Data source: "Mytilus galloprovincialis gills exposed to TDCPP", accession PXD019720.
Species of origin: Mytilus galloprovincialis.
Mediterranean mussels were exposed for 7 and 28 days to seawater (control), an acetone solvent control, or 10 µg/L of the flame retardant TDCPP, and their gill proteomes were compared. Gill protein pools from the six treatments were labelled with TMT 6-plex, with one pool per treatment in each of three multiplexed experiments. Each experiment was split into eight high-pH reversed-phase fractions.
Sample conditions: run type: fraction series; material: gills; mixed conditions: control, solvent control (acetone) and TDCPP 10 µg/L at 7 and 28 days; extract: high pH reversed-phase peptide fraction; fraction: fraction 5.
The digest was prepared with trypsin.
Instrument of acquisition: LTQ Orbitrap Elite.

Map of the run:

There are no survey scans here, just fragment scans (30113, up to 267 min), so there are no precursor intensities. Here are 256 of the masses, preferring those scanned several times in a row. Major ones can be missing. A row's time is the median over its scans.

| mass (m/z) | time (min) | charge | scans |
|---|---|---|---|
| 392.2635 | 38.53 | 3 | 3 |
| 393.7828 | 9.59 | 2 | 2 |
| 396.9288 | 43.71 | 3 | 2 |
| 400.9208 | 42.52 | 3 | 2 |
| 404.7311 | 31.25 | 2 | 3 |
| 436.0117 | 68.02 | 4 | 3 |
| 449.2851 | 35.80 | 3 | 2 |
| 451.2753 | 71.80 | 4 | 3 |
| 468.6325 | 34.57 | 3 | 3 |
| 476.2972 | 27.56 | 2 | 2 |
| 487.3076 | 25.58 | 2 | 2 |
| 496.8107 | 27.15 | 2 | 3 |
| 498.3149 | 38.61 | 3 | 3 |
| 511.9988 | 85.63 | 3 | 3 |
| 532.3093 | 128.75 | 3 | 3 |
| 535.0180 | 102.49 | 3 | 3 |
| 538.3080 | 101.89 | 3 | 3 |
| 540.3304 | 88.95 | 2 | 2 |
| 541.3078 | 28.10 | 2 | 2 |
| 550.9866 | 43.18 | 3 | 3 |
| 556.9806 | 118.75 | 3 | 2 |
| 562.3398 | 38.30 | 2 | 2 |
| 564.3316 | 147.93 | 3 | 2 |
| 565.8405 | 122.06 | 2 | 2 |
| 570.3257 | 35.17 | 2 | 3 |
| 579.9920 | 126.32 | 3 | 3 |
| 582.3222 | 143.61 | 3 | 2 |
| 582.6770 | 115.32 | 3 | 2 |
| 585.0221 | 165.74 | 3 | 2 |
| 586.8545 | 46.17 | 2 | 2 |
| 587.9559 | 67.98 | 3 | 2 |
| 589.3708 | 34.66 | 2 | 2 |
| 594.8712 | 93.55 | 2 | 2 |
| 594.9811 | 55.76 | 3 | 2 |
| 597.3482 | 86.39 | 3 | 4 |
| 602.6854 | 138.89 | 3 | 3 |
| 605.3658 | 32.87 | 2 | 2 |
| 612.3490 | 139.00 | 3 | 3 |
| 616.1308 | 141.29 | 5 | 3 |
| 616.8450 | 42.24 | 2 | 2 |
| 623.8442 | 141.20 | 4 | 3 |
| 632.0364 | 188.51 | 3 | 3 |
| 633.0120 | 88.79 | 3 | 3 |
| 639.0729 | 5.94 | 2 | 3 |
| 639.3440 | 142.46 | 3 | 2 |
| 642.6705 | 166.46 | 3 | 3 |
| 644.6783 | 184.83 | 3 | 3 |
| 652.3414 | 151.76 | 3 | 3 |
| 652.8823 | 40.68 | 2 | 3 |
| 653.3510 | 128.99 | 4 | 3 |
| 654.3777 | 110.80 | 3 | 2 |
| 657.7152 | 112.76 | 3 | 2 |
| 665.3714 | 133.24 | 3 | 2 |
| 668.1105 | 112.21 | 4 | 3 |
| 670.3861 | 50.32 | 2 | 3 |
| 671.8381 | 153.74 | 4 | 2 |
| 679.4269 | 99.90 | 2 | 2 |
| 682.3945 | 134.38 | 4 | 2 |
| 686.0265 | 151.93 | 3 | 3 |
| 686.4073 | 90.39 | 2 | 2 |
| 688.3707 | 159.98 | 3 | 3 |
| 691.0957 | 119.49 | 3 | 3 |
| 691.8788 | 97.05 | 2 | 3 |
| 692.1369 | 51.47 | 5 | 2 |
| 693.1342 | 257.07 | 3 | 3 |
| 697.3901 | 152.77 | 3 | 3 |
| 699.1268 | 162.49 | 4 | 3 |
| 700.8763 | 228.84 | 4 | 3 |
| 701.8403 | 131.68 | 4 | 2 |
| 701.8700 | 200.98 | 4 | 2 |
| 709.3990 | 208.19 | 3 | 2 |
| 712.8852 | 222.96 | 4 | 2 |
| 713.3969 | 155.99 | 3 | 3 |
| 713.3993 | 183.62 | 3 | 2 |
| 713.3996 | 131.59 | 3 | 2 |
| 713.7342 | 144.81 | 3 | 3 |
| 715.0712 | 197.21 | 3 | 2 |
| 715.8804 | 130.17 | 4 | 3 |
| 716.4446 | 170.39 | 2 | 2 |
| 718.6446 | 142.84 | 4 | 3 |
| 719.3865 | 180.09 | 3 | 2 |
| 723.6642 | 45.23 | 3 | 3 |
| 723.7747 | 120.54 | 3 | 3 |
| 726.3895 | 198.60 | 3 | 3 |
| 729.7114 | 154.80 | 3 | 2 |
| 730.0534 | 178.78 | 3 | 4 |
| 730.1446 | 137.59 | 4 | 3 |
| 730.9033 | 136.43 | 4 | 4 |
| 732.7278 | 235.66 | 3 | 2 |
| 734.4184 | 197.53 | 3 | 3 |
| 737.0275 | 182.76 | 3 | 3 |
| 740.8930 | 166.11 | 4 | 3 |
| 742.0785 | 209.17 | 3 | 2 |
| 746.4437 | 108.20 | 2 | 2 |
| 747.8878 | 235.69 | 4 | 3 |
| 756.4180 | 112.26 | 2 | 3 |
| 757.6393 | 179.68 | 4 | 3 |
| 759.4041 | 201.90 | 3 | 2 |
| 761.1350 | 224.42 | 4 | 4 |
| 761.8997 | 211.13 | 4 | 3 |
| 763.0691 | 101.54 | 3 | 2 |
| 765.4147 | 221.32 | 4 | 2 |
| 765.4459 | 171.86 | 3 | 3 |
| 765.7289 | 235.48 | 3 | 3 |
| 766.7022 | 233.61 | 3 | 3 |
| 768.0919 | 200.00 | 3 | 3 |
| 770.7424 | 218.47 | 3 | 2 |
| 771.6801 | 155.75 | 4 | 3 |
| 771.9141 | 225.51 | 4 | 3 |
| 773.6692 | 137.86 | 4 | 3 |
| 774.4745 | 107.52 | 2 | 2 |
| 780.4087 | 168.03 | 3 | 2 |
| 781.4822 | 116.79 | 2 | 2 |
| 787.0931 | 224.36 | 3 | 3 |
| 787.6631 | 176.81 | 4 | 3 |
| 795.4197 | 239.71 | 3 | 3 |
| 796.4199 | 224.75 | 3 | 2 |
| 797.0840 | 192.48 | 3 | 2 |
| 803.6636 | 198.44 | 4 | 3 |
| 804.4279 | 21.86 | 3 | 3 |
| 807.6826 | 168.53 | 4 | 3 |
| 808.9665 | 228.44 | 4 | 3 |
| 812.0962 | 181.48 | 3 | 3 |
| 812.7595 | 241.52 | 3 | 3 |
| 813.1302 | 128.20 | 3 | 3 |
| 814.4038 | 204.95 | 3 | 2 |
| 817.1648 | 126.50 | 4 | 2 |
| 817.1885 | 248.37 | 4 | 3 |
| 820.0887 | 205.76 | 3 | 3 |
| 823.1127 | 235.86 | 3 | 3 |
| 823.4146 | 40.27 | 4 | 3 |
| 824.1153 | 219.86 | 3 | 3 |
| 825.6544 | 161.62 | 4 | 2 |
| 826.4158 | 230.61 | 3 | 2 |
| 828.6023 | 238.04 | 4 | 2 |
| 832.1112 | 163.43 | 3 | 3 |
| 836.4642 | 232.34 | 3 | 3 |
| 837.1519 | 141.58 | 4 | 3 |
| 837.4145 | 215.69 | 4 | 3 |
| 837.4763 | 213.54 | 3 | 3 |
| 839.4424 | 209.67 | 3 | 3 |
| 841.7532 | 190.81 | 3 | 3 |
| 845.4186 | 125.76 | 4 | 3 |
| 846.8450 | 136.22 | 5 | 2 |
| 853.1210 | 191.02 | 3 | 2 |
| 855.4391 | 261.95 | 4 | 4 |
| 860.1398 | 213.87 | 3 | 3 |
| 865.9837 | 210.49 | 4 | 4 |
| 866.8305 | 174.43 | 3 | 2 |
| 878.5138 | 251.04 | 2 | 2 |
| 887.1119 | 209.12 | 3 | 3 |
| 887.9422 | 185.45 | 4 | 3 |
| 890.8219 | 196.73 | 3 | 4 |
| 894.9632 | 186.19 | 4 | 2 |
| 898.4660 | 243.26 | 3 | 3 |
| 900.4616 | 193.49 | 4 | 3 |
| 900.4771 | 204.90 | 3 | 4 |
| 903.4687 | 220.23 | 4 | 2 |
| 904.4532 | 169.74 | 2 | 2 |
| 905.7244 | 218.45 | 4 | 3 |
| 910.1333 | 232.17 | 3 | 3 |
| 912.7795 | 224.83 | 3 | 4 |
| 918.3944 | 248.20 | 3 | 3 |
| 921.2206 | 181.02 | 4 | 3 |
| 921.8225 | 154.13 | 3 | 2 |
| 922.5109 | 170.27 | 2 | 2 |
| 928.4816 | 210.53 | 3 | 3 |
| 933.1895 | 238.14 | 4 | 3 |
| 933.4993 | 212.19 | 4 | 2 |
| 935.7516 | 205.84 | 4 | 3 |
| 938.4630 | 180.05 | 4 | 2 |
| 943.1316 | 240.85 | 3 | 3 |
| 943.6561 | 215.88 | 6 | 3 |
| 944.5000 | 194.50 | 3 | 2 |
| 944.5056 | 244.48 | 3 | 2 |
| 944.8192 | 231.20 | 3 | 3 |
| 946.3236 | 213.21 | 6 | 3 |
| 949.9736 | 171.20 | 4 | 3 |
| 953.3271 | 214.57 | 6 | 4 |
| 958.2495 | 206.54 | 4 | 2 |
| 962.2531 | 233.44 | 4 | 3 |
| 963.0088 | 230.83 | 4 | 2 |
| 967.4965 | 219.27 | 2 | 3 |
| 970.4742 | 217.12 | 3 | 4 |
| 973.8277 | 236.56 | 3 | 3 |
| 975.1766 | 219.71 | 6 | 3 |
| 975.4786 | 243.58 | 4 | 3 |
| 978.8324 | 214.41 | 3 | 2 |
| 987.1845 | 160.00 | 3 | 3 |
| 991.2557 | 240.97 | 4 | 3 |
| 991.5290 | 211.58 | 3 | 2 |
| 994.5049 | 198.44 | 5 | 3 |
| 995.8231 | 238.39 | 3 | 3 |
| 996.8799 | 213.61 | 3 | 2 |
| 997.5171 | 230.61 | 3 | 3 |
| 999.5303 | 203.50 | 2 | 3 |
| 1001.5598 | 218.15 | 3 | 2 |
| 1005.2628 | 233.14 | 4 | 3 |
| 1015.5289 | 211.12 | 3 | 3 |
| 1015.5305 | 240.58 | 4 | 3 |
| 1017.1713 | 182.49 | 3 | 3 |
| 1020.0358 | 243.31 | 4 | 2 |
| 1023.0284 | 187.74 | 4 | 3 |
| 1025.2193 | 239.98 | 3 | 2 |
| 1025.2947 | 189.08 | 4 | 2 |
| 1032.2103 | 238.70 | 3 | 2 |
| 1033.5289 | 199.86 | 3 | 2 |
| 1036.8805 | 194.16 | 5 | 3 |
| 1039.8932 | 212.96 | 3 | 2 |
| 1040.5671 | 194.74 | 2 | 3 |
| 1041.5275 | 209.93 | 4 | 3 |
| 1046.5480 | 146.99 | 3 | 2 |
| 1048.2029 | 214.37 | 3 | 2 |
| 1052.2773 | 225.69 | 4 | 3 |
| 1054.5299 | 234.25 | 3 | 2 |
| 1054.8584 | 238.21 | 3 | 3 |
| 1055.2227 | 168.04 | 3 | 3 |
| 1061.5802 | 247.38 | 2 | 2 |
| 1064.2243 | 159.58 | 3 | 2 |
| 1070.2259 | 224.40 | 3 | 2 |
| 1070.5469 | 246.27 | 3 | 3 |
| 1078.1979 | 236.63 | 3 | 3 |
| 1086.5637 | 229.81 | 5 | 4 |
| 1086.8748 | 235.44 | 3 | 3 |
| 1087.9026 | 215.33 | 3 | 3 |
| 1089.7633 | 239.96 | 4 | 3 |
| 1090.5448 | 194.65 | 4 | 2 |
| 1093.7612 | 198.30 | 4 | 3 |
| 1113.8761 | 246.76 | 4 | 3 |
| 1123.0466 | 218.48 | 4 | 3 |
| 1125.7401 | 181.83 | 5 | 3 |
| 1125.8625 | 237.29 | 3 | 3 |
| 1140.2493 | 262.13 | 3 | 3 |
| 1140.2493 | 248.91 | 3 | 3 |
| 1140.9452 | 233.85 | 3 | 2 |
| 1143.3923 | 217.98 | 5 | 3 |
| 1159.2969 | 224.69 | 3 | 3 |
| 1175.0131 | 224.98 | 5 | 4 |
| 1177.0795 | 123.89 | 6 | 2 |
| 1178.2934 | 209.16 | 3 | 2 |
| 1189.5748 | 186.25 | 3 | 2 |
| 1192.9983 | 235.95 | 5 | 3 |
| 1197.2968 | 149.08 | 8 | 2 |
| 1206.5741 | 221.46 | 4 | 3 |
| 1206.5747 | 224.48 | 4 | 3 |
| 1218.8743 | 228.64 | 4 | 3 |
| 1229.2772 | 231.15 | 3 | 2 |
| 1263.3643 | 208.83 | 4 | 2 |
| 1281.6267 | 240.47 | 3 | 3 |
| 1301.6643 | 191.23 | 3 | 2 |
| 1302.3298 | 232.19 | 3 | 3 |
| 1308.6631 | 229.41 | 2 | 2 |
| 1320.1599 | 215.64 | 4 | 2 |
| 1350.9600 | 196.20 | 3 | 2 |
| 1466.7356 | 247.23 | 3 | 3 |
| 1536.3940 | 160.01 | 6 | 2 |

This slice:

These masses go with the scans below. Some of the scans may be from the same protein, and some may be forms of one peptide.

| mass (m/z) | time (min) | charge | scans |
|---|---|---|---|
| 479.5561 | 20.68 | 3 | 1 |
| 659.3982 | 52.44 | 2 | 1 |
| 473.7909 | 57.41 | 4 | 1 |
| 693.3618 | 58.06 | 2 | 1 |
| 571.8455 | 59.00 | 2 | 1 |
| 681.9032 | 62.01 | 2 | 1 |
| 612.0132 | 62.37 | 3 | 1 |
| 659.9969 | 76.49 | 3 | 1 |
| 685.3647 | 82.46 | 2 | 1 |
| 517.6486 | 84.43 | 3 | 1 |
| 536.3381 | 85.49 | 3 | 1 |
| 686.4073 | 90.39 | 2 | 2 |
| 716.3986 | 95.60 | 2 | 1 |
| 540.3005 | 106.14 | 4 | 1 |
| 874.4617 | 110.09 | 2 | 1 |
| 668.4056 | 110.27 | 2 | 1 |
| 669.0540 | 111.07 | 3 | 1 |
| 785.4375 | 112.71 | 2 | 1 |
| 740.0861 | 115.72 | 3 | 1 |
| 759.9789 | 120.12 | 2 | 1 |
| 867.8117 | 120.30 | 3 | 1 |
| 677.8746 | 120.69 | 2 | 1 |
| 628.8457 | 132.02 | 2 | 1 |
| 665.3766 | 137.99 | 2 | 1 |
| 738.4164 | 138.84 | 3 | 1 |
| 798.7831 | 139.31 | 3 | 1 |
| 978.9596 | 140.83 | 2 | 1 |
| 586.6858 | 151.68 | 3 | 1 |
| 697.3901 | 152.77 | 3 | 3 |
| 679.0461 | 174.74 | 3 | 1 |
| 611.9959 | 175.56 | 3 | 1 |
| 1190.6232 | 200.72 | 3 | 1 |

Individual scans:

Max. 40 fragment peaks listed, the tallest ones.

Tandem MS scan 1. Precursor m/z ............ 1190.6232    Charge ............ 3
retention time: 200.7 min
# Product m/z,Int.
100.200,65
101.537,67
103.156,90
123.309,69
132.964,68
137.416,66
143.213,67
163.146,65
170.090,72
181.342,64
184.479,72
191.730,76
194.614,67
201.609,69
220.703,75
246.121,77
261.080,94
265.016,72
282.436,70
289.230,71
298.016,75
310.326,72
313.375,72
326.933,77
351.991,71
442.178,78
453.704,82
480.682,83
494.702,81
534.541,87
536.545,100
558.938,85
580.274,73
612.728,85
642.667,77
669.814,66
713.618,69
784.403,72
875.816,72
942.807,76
Peak annotations: no assignments
Match: no confident match

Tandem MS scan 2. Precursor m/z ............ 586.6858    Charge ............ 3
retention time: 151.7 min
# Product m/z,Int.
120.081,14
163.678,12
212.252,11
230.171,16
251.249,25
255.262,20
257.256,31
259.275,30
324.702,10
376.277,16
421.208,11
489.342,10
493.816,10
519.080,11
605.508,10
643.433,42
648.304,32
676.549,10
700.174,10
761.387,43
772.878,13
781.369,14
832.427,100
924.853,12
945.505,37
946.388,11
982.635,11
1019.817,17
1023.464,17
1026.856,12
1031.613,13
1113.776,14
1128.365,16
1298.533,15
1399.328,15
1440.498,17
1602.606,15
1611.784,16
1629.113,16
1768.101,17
Peak annotations:
376.277  y1
643.433  y4
648.304  b4
761.387  b5
832.427  b6
945.505  b7
230.171  cleaved tag
Match: (tmt)-DTSDLAIVAPGLK(tmt)
Match probability: 99%

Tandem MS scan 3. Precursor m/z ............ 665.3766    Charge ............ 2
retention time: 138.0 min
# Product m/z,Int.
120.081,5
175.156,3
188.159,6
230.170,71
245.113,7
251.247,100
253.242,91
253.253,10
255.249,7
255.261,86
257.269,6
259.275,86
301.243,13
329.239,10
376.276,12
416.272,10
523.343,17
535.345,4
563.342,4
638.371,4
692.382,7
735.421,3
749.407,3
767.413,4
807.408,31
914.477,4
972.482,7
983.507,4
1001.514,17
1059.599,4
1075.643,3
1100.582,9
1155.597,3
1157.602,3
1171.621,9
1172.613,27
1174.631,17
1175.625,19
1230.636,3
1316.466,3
Peak annotations:
376.276  y1
523.343  y2
638.371  y3
767.413  y4
914.477  y5
1001.514  y6
329.239  b1
416.272  b2
563.342  b3
692.382  b4
807.408  b5
749.407  y4-H2O
983.507  y6-H2O
301.243  a1
535.345  a3
120.081  imm F
230.170  cleaved tag
Match: (tmt)-VSFEDFK(tmt)
Match probability: 99%

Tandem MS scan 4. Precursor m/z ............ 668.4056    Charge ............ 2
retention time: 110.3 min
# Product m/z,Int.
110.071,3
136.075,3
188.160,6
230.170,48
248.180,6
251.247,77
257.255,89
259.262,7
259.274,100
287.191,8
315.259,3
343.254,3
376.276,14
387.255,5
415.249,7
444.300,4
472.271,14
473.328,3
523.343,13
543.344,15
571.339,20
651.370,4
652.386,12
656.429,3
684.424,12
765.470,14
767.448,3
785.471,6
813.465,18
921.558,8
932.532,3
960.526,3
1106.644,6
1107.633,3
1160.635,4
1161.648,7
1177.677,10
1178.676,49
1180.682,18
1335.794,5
Peak annotations:
376.276  y1
523.343  y2
652.386  y3
765.470  y4
921.558  y6
287.191  b1
415.249  b2
472.271  b3
571.339  b4
684.424  b5
813.465  b6
960.526  b7
387.255  a2
543.344  a4
656.429  a5
785.471  a6
1335.794  parent
230.170  cleaved tag
Match: (tmt)-GQGVIEFK(tmt)
Match probability: 99%

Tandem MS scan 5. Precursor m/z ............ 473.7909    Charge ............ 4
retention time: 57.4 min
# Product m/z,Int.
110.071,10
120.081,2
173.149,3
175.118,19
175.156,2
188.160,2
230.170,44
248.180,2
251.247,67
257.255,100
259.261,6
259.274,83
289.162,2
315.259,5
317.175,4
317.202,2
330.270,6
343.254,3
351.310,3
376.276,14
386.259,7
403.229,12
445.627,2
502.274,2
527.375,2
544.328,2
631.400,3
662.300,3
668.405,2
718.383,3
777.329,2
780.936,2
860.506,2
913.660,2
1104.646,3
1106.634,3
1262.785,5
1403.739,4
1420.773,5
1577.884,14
Peak annotations:
175.118  y1
403.229  y3
343.254  b1
315.259  a1
230.170  cleaved tag
Match: (tmt)-IK(tmt)TTDK(tmt)DVER
Match probability: 55%
Could also be: something unlisted (45%)

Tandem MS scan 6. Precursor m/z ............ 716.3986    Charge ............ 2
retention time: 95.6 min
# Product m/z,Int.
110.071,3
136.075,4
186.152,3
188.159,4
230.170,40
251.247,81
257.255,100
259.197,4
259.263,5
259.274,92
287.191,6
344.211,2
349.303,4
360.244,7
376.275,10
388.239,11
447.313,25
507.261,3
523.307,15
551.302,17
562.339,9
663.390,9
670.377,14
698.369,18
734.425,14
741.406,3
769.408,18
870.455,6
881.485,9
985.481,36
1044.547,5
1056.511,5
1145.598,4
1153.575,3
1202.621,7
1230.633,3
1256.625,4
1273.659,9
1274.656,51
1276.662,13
Peak annotations:
376.275  y1
447.313  y2
562.339  y3
663.390  y4
734.425  y5
881.485  y6
1044.547  y7
1145.598  y8
287.191  b1
388.239  b2
551.302  b3
698.369  b4
769.408  b5
870.455  b6
985.481  b7
1056.511  b8
259.197  a1
360.244  a2
523.307  a3
670.377  a4
136.075  imm Y
230.170  cleaved tag
Match: (tmt)-GTYFATDAK(tmt)
Match probability: 99%

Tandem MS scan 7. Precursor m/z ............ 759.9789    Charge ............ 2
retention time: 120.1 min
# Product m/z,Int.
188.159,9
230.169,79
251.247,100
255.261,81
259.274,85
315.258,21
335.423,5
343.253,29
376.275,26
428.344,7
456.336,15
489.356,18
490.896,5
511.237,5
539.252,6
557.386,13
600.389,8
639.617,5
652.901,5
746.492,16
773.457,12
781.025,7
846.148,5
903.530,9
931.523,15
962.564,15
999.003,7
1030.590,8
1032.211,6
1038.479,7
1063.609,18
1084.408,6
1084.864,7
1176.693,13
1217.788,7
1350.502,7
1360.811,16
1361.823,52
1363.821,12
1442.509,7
Peak annotations:
376.275  y1
489.356  y2
746.492  y5
962.564  y7
1063.609  y8
1176.693  y9
343.253  b1
456.336  b2
557.386  b3
773.457  b5
931.523  b7
1030.590  b8
315.258  a1
428.344  a2
903.530  a7
230.169  cleaved tag
Match: (tmt)-IITSEGTVIK(tmt)
Match probability: 99%

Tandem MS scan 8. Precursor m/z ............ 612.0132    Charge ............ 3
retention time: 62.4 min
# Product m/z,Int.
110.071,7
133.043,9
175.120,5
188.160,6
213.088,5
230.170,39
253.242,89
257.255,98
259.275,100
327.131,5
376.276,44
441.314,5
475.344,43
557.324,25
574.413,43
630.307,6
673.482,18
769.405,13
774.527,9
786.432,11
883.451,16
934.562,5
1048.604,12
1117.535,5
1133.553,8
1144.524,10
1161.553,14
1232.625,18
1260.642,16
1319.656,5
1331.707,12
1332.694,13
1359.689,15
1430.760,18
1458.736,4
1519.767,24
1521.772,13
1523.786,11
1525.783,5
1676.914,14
Peak annotations:
376.276  y1
475.344  y2
574.413  y3
673.482  y4
774.527  y5
934.562  y6
1048.604  y7
786.432  b5
1161.553  b8
1359.689  b10
557.324  b3-NH3
769.405  b5-NH3
883.451  b6-NH3
1144.524  b8-NH3
1133.553  a8
327.131  internal PDN
133.043  imm C(cam)
230.170  cleaved tag
Match: (tmt)-STRPDNC(cam)TVVVK(tmt)
Match probability: 99%

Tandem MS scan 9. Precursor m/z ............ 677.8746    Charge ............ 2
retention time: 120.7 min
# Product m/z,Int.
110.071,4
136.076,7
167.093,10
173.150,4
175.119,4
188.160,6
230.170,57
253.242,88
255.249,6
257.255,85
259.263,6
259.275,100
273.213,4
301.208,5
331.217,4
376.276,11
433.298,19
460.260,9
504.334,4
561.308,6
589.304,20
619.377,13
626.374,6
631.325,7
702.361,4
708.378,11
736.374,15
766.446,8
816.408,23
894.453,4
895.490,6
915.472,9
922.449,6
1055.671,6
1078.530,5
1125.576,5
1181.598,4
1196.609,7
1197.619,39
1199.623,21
Peak annotations:
376.276  y1
433.298  y2
619.377  y3
766.446  y4
895.490  y5
331.217  b1
460.260  b2
589.304  b3
736.374  b4
922.449  b5
561.308  a3
708.378  a4
894.453  a5
230.170  cleaved tag
Match: (tmt)-TEEFWGK(tmt)
Match probability: 99%

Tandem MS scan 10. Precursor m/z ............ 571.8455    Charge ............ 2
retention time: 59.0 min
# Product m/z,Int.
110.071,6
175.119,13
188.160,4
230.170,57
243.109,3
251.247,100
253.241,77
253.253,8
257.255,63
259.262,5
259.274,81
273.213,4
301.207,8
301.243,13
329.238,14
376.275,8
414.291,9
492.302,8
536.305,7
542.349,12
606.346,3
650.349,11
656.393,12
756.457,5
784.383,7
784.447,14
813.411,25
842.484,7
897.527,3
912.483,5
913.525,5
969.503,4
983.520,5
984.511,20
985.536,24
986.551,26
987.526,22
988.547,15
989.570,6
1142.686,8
Peak annotations:
175.119  y1
842.484  y7
301.207  b1
414.291  b2
542.349  b3
656.393  b4
784.447  b5
897.527  b6
273.213  a1
756.457  a5
1142.686  parent
230.170  cleaved tag
Match: (tmt)-ALQNQIAR
Match probability: 90%

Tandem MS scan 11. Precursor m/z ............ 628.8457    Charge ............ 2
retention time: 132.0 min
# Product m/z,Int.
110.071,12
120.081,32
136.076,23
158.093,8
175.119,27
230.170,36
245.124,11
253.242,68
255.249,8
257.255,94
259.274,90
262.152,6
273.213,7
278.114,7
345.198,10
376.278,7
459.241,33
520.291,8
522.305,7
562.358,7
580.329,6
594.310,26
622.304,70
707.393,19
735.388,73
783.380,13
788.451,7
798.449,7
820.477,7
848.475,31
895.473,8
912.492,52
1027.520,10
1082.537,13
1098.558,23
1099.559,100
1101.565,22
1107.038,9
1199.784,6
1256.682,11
Peak annotations:
175.119  y1
262.152  y2
522.305  y4
798.449  y6
912.492  y7
345.198  b1
459.241  b2
622.304  b3
735.388  b4
848.475  b5
158.093  y1-NH3
245.124  y2-NH3
895.473  y7-NH3
594.310  a3
707.393  a4
820.477  a5
1256.682  parent
278.114  internal NY
120.081  imm F
136.076  imm Y
230.170  cleaved tag
Match: (tmt)-DNYLLFSR
Match probability: 99%

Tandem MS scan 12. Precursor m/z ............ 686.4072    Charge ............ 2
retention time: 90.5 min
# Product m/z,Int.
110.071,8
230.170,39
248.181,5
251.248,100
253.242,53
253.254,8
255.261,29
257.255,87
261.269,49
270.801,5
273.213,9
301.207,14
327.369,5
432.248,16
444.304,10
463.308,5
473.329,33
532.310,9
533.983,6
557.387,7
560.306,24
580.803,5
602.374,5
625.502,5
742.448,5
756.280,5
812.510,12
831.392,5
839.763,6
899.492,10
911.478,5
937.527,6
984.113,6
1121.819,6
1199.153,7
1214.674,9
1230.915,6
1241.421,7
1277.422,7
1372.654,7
Peak annotations: no assignments
Match: none found

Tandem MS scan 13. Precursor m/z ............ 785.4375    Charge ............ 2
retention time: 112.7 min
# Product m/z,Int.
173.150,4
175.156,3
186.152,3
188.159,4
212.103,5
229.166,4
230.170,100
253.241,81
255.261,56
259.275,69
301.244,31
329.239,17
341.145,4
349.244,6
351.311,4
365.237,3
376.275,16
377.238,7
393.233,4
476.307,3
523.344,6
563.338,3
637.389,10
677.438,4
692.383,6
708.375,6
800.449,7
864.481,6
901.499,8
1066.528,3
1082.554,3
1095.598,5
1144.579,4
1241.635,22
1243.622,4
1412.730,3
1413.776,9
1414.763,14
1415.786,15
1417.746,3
Peak annotations:
376.275  y1
523.344  y2
637.389  y3
800.449  y4
901.499  y5
1144.579  y7
1241.635  y8
329.239  b1
301.244  a1
341.145  internal PNE
230.170  cleaved tag
Match: (tmt)-VPNETYNFK(tmt)
Match probability: 99%

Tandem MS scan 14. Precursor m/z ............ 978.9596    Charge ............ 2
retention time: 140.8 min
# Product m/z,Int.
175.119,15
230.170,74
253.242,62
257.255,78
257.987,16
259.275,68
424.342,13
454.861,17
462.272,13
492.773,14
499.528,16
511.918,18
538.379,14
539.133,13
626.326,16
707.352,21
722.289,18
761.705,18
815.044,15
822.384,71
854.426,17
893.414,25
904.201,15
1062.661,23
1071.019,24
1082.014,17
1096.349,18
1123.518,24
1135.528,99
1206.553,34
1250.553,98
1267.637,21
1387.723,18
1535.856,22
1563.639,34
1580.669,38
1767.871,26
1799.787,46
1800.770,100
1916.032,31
Peak annotations:
175.119  y1
1250.553  y11
1580.669  y15
707.352  b5
822.384  b6
893.414  b7
1206.553  b10
1563.639  y15-NH3
230.170  cleaved tag
Match: (tmt)-FGSADDAQNAISMMNR
Match probability: 90%

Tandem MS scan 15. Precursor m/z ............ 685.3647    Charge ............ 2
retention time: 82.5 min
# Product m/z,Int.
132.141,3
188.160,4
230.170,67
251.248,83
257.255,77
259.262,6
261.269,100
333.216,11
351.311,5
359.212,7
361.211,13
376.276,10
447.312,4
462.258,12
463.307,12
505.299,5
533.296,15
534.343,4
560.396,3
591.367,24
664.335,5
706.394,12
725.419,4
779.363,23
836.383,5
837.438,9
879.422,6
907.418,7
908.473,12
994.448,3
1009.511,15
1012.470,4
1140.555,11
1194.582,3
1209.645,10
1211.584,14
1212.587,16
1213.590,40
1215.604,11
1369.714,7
Peak annotations:
376.276  y1
463.307  y2
534.343  y3
591.367  y4
706.394  y5
837.438  y6
908.473  y7
1009.511  y8
361.211  b1
462.258  b2
533.296  b3
664.335  b4
779.363  b5
836.383  b6
907.418  b7
994.448  b8
333.216  a1
505.299  a3
879.422  a7
1369.714  parent
230.170  cleaved tag
Match: (tmt)-MTAMDGASK(tmt)
Match probability: 99%

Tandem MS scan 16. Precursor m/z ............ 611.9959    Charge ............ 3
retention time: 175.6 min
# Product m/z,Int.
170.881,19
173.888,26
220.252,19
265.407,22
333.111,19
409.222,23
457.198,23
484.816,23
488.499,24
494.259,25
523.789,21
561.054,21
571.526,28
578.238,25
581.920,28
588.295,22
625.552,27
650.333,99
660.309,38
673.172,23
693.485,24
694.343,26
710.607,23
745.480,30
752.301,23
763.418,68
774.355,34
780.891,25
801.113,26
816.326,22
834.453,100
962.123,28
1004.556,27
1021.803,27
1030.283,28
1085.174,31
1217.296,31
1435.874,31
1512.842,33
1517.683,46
Peak annotations:
660.309  y5
774.355  y6
650.333  b4
763.418  b5
834.453  b6
Match: (tmt)-SFGELALINPDC(cam)IR
Match probability: 90%

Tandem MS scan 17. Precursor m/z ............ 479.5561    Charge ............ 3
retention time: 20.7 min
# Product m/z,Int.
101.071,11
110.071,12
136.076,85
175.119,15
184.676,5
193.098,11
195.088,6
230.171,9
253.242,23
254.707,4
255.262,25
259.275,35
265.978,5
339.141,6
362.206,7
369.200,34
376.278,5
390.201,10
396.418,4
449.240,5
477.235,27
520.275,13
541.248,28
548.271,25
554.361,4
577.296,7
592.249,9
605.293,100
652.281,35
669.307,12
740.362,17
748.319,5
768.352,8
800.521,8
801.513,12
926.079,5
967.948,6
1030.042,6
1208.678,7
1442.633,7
Peak annotations:
175.119  y1
369.200  y3
541.248  y5
669.307  y6
390.201  b1
477.235  b2
548.271  b3
605.293  b4
768.352  b5
652.281  y6-NH3
362.206  a1
449.240  a2
520.275  a3
577.296  a4
740.362  a5
195.088  internal GH
101.071  imm Q
110.071  imm H
136.076  imm Y
230.171  cleaved tag
Match: (tmt)-C(cam)SAGYQGDGHR
Match probability: 99%

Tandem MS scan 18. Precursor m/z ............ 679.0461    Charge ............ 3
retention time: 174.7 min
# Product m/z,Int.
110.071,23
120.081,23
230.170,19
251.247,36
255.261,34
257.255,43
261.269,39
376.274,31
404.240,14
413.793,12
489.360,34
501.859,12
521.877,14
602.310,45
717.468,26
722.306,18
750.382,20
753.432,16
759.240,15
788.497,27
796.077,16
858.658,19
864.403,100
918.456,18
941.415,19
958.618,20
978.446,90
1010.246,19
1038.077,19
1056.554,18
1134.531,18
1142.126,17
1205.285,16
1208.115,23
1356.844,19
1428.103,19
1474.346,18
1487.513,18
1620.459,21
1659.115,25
Peak annotations:
376.274  y1
489.360  y2
717.468  y4
788.497  y5
958.618  y7
602.310  b6
864.403  b8
978.446  b9
1134.531  b11
120.081  imm F
230.170  cleaved tag
Match: (tmt)-SGGGGGFDNVGLADILK(tmt)
Match probability: 99%

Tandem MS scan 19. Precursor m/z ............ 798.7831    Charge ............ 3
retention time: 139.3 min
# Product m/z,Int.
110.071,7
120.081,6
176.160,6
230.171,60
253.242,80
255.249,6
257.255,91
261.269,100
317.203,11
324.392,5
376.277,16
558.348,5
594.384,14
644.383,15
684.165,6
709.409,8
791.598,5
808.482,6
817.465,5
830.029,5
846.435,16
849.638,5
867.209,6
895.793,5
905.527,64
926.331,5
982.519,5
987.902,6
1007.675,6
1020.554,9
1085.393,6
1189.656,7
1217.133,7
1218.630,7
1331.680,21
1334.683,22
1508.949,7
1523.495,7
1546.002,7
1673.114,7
Peak annotations:
376.277  y1
594.384  y3
709.409  y4
808.482  y5
905.527  y6
1020.554  y7
317.203  b1
644.383  b4
120.081  imm F
230.171  cleaved tag
Match: (tmt)-SLVDC(cam)GGK(tmt)VDPVDFAK(tmt)
Match probability: 99%

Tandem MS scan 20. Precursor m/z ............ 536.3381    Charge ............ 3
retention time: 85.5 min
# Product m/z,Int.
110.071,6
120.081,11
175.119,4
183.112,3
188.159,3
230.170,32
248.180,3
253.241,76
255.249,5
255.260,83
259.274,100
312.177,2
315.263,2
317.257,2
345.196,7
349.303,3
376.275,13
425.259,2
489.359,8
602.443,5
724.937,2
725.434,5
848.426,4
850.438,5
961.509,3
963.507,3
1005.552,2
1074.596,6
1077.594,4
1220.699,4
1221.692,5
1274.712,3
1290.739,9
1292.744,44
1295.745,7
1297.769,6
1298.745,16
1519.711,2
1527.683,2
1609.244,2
Peak annotations:
376.275  y1
489.359  y2
602.443  y3
345.196  b1
1005.552  b5
230.170  cleaved tag
Match: (tmt)-DTSK(tmt)DILK(tmt)
Match probability: 90%

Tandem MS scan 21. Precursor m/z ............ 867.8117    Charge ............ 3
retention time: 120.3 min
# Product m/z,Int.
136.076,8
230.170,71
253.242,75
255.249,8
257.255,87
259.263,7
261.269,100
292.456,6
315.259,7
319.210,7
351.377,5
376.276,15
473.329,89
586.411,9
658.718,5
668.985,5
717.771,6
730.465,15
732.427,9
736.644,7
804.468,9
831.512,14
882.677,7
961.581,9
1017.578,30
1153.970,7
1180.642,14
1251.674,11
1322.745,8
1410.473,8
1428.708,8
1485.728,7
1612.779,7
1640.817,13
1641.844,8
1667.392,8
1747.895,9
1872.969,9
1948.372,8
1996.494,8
Peak annotations:
376.276  y1
473.329  y2
586.411  y3
730.465  y5
831.512  y6
1017.578  y8
1180.642  y9
1251.674  y10
1640.817  y13
961.581  b4
1641.844  b10
315.259  a1
136.076  imm Y
230.170  cleaved tag
Match: (tmt)-LTC(cam)K(tmt)PEYAYGETGSLPK(tmt)
Match probability: 99%

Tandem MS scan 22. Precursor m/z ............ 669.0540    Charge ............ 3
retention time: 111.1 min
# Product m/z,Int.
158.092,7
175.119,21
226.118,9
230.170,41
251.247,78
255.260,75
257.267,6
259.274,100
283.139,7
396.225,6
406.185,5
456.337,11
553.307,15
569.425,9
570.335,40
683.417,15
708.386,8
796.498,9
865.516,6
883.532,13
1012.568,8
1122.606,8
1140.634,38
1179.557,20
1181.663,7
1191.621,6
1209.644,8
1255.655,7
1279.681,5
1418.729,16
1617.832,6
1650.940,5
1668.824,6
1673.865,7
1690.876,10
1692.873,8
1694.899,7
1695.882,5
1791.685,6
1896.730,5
Peak annotations:
175.119  y1
570.335  y5
683.417  y6
796.498  y7
883.532  y8
1012.568  y9
1140.634  y10
1255.655  y11
1418.729  y12
865.516  b3
1122.606  b5
1209.644  b6
158.092  y1-NH3
553.307  y5-NH3
1191.621  b6-H2O
283.139  internal PQG
396.225  internal IPQG
230.170  cleaved tag
Match: (tmt)-K(tmt)YDQESIIPQGIR
Match probability: 99%

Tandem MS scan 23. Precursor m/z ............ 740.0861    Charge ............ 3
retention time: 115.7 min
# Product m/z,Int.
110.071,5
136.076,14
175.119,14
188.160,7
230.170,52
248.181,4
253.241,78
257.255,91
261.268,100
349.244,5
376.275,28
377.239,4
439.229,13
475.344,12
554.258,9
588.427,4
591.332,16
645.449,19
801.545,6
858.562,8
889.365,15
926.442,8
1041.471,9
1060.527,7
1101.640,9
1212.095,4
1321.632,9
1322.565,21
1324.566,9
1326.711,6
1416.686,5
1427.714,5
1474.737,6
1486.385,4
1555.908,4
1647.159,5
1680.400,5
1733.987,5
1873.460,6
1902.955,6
Peak annotations:
376.275  y1
475.344  y2
588.427  y3
645.449  y4
801.545  y6
858.562  y7
1101.640  y10
1474.737  b10
230.170  cleaved tag
Match: (tmt)-WK(tmt)NDDGGEGGVGLVK(tmt)
Match probability: 99%

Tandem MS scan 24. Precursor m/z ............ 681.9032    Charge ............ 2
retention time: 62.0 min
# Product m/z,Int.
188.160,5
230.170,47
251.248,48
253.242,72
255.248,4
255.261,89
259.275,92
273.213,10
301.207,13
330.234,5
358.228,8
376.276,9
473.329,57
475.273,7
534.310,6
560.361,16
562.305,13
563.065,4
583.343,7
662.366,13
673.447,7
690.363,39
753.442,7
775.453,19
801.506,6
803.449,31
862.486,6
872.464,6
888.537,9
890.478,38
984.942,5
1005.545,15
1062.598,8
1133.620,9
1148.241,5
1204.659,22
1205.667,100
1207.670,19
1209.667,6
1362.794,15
Peak annotations:
376.276  y1
473.329  y2
560.361  y3
673.447  y4
801.506  y5
888.537  y6
1062.598  y8
301.207  b1
475.273  b3
562.305  b4
690.363  b5
803.449  b6
890.478  b7
872.464  b7-H2O
273.213  a1
534.310  a4
662.366  a5
775.453  a6
862.486  a7
1362.794  parent
230.170  cleaved tag
Match: (tmt)-ASSSQLSPK(tmt)
Match probability: 99%

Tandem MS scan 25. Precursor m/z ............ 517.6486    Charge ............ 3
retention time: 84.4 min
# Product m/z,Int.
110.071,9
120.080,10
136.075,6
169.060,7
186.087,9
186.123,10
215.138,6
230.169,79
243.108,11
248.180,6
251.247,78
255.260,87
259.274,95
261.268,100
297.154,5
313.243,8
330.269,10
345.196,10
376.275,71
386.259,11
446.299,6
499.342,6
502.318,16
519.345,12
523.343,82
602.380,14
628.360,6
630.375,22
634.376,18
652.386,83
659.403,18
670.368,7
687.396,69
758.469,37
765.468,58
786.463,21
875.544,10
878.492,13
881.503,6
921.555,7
Against scan 4, this peptide measures about 215.13 Da heavier. Recurring here: that scan's y1, y2, y3, y4 and y6. Moved by the same mass: scan 4's b1 to 502.318 (b3 here), b2 to 630.375 (b4 here), b3 to 687.396 (b5 here), b4 to 786.463 (b6 here).
Peak annotations:
376.275  y1
523.343  y2
652.386  y3
765.468  y4
921.555  y6
502.318  b3
630.375  b4
687.396  b5
786.463  b6
634.376  y3-H2O
670.368  b5-NH3
602.380  a4
659.403  a5
758.469  a6
186.087  internal GQ
243.108  internal GQG
120.080  imm F
230.169  cleaved tag
Match: SK(tmt)GQGVIEFK(tmt)
Match probability: 99%

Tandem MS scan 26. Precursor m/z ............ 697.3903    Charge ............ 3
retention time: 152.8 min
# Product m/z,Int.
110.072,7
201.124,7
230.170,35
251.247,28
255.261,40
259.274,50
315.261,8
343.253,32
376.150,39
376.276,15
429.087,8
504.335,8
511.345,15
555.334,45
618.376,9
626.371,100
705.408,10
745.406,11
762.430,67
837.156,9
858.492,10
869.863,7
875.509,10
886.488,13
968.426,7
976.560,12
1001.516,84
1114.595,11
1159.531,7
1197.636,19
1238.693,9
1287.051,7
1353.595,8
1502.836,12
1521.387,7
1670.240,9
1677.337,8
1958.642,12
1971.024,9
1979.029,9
Peak annotations:
376.276  y1
504.335  y2
618.376  y3
705.408  y4
762.430  y5
875.509  y6
976.560  y7
343.253  b1
555.334  b3
626.371  b4
886.488  b6
1001.516  b7
1114.595  b8
745.406  y5-NH3
858.492  y6-NH3
1197.636  b9-H2O
315.261  a1
376.150  internal PYD
230.170  cleaved tag
Match: (tmt)-LPDAPYDITIGSNQK(tmt)
Match probability: 99%

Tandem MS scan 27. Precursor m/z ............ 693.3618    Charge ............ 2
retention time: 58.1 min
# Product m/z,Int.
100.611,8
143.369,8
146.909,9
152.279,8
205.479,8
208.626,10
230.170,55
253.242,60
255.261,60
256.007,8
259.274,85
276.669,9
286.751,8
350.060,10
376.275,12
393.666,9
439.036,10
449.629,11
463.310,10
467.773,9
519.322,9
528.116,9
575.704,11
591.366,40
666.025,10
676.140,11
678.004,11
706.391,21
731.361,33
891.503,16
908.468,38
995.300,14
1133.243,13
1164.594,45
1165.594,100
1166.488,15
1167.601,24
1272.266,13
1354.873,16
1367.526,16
Compared with scan 15, the neutral mass is about 15.99 Da heavier. The peaks in common include scan 15's y1, y2, y4, y5 and y7.
Peak annotations:
376.275  y1
463.310  y2
591.366  y4
706.391  y5
908.468  y7
731.361  b5-CH4SO
230.170  cleaved tag
Match: (tmt)-M(ox)TAMDGASK(tmt)
Match probability: 85%
Could also be: something unlisted (15%)

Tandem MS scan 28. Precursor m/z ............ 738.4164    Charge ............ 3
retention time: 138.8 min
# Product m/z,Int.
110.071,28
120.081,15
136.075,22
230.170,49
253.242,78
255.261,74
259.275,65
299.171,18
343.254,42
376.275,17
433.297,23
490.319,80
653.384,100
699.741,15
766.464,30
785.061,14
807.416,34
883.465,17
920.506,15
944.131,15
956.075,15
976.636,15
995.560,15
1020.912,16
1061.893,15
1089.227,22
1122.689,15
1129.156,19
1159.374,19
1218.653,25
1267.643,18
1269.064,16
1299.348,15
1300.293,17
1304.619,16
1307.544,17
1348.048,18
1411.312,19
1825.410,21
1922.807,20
Peak annotations:
376.275  y1
433.297  y2
490.319  y3
653.384  y4
766.464  y5
995.560  y7
343.254  b1
807.416  b5
920.506  b6
1218.653  b9
299.171  internal IQG
110.071  imm H
136.075  imm Y
230.170  cleaved tag
Match: (tmt)-LPHDDIQGIQTLYGGK(tmt)
Match probability: 99%

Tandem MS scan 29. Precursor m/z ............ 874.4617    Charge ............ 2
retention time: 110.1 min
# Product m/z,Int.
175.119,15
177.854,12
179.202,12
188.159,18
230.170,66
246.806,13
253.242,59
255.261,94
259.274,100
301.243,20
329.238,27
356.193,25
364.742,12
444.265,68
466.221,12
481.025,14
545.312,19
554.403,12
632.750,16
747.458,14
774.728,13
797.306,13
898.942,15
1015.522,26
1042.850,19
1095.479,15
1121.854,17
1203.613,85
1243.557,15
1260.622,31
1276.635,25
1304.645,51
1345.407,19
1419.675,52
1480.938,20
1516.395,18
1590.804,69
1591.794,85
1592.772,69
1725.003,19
Peak annotations:
175.119  y1
1203.613  y11
1304.645  y12
1419.675  y13
329.238  b1
444.265  b2
545.312  b3
1015.522  b8
1276.635  b10
356.193  y3-NH3
301.243  a1
230.170  cleaved tag
Match: (tmt)-VDTPNSTAFNVPTR
Match probability: 90%

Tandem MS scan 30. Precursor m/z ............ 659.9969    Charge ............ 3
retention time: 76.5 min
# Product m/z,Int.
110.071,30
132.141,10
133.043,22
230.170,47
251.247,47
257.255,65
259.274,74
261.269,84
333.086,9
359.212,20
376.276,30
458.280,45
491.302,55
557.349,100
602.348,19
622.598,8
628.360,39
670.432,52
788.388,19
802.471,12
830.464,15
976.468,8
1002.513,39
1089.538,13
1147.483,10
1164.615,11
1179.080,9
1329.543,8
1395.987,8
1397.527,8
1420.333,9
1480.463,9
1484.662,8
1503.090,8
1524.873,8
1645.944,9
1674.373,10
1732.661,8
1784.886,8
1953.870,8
Peak annotations:
376.276  y1
491.302  y2
628.360  y3
788.388  y4
976.468  y6
359.212  b1
458.280  b2
557.349  b3
670.432  b4
830.464  b5
1002.513  b7
1089.538  b8
802.471  a5
333.086  internal C(cam)GD
110.071  imm H
133.043  imm C(cam)
230.170  cleaved tag
Match: (tmt)-EVVLC(cam)GDSTC(cam)HDK(tmt)
Match probability: 99%

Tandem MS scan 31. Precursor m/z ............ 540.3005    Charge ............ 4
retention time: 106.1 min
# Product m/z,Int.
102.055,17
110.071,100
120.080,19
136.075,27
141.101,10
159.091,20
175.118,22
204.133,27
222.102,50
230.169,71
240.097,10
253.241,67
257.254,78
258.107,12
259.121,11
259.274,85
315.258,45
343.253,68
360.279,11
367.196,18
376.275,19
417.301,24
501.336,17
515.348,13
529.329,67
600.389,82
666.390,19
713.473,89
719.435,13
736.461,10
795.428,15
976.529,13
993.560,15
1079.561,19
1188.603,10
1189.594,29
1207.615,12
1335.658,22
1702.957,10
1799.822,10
Peak annotations:
175.118  y1
736.461  y4
993.560  y6
343.253  b1
529.329  b2
666.390  b3
795.428  b4
515.348  y2-NH3
719.435  y4-NH3
976.529  y6-NH3
315.258  a1
501.336  a2
102.055  imm E
110.071  imm H
120.080  imm F
159.091  imm W
230.169  cleaved tag
Match: (tmt)-IWHEQELQEGFK(tmt)R
Match probability: 99%

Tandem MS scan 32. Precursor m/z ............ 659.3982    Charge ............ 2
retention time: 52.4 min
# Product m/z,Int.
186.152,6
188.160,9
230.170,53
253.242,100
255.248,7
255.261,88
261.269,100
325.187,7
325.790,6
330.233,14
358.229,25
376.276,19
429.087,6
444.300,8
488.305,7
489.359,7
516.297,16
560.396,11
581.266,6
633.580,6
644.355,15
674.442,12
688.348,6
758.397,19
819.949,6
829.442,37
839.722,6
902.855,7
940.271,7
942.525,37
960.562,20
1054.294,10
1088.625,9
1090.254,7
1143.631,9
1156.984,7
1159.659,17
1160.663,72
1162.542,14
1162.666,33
Peak annotations:
376.276  y1
489.359  y2
560.396  y3
674.442  y4
960.562  y7
358.229  b1
516.297  b3
644.355  b4
758.397  b5
829.442  b6
942.525  b7
330.233  a1
488.305  a3
230.170  cleaved tag
Match: (tmt)-QSAQNAIK(tmt)
Match probability: 99%

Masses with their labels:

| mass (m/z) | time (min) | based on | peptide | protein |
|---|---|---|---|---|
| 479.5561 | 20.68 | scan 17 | (tmt)-C(cam)SAGYQGDGHR | Nidogen (Entactin) (A0A8B6DPC7) |
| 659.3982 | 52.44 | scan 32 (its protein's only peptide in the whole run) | (tmt)-QSAQNAIK(tmt) | CUG-BP- and ETR3-like factor (A0A8B6HN67) (rests on one peptide) |
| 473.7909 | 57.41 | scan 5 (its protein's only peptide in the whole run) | (tmt)-IK(tmt)TTDK(tmt)DVER (uncertain) | Microsomal glutathione S-transferase 1 (A0A8B6GIY6), if the peptide is right (rests on one peptide) |
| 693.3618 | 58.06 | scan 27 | (tmt)-M(ox)TAMDGASK(tmt) | ATP synthase subunit gamma (A0A8B6GU32) |
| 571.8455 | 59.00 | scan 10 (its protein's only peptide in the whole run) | (tmt)-ALQNQIAR | Uncharacterized protein (A0A8B6FAY2) (rests on one peptide) |
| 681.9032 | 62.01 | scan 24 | (tmt)-ASSSQLSPK(tmt) | catchin |
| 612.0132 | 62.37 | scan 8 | (tmt)-STRPDNC(cam)TVVVK(tmt) | RRM domain-containing protein (A0A8B6H7K9) |
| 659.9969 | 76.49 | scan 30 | (tmt)-EVVLC(cam)GDSTC(cam)HDK(tmt) | Nidogen (Entactin) (A0A8B6DPC7) |
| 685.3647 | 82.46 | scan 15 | (tmt)-MTAMDGASK(tmt) | ATP synthase subunit gamma (A0A8B6GU32) |
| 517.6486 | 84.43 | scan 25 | SK(tmt)GQGVIEFK(tmt) | RRM domain-containing protein (A0A8B6H7K9) |
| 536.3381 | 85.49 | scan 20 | (tmt)-DTSK(tmt)DILK(tmt) | Poly [ADP-ribose] polymerase (A0A8B6CDI4) |
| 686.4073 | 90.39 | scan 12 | unlabelled | - |
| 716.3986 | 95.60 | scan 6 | (tmt)-GTYFATDAK(tmt) | Poly [ADP-ribose] polymerase (A0A8B6CDI4) |
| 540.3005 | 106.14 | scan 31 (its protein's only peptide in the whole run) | (tmt)-IWHEQELQEGFK(tmt)R | asparagine--tRNA ligase (A0A8B6FKR8) (rests on one peptide) |
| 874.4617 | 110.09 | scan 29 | (tmt)-VDTPNSTAFNVPTR | Poly [ADP-ribose] polymerase (A0A8B6CDI4) |
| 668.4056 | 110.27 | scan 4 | (tmt)-GQGVIEFK(tmt) | RRM domain-containing protein (A0A8B6H7K9) |
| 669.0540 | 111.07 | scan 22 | (tmt)-K(tmt)YDQESIIPQGIR | Sperm-associated antigen 17 (A0A8B6EU46) |
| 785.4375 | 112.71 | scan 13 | (tmt)-VPNETYNFK(tmt) | Domain of unknown function with conserved HDNR motif domain-containing protein (A0A8B6DWI9) |
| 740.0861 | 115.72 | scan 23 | (tmt)-WK(tmt)NDDGGEGGVGLVK(tmt) | Poly [ADP-ribose] polymerase (A0A8B6CDI4) |
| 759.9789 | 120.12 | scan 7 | (tmt)-IITSEGTVIK(tmt) | Sperm-associated antigen 17 (A0A8B6EU46) |
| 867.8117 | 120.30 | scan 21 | (tmt)-LTC(cam)K(tmt)PEYAYGETGSLPK(tmt) | peptidylprolyl isomerase (A0A8B6G566) |
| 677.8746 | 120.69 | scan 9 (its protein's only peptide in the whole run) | (tmt)-TEEFWGK(tmt) | Nuclear protein MDM1 (A0A8B6FBF4) (rests on one peptide) |
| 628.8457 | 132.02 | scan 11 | (tmt)-DNYLLFSR | Nidogen (Entactin) (A0A8B6DPC7) |
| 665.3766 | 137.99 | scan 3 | (tmt)-VSFEDFK(tmt) | EF-hand domain-containing protein (A0A8B6FT81) |
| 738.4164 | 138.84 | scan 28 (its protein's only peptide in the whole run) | (tmt)-LPHDDIQGIQTLYGGK(tmt) | Matrix metalloproteinase-17 (Membrane-inserted) (A0A8B6CG54) (rests on one peptide) |
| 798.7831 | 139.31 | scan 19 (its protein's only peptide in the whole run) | (tmt)-SLVDC(cam)GGK(tmt)VDPVDFAK(tmt) | Uncharacterized protein (A0A8B6DQN0) (rests on one peptide) |
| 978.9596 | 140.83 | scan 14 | (tmt)-FGSADDAQNAISMMNR | RRM domain-containing protein (A0A8B6H7K9) |
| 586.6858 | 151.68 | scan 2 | (tmt)-DTSDLAIVAPGLK(tmt) | catchin |
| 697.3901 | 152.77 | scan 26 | (tmt)-LPDAPYDITIGSNQK(tmt) | Uncharacterized protein (A0A8B6HNV5) |
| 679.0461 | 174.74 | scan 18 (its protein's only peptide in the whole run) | (tmt)-SGGGGGFDNVGLADILK(tmt) | Uncharacterized protein (A0A8B6C366) (rests on one peptide) |
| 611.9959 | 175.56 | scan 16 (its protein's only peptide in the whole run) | (tmt)-SFGELALINPDC(cam)IR | Cyclic nucleotide-binding domain-containing protein (A0A8B6H511) (rests on one peptide) |
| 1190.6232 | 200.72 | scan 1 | unlabelled | - |

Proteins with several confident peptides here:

- Scans 2 and 24: 2 peptides of Paramyosin (catchin, Q9U0S5). These scans cover residues 59-67 and 140-152 of its 985 residues.
- Scans 4, 8, 14 and 25: 4 peptides of RRM domain-containing protein (MGAL_10B088761, A0A8B6H7K9). These scans cover residues 111-120, 498-509 and 550-565 of its 624 residues.
- Scans 6, 20, 23 and 29: 4 peptides of Poly [ADP-ribose] polymerase (MGAL_10B083871, A0A8B6CDI4). These scans cover residues 133-146, 173-187, 600-607 and 925-933 of its 1012 residues.
- Scans 7 and 22: 2 peptides of Sperm-associated antigen 17 (MGAL_10B059837, A0A8B6EU46). These scans cover residues 1321-1330 and 1711-1723 of its 2310 residues.
- Scans 11, 17 and 30: 3 peptides of Nidogen (Entactin) (MGAL_10B075923, A0A8B6DPC7). These scans cover residues 17-29, 296-306 and 357-364 of its 667 residues.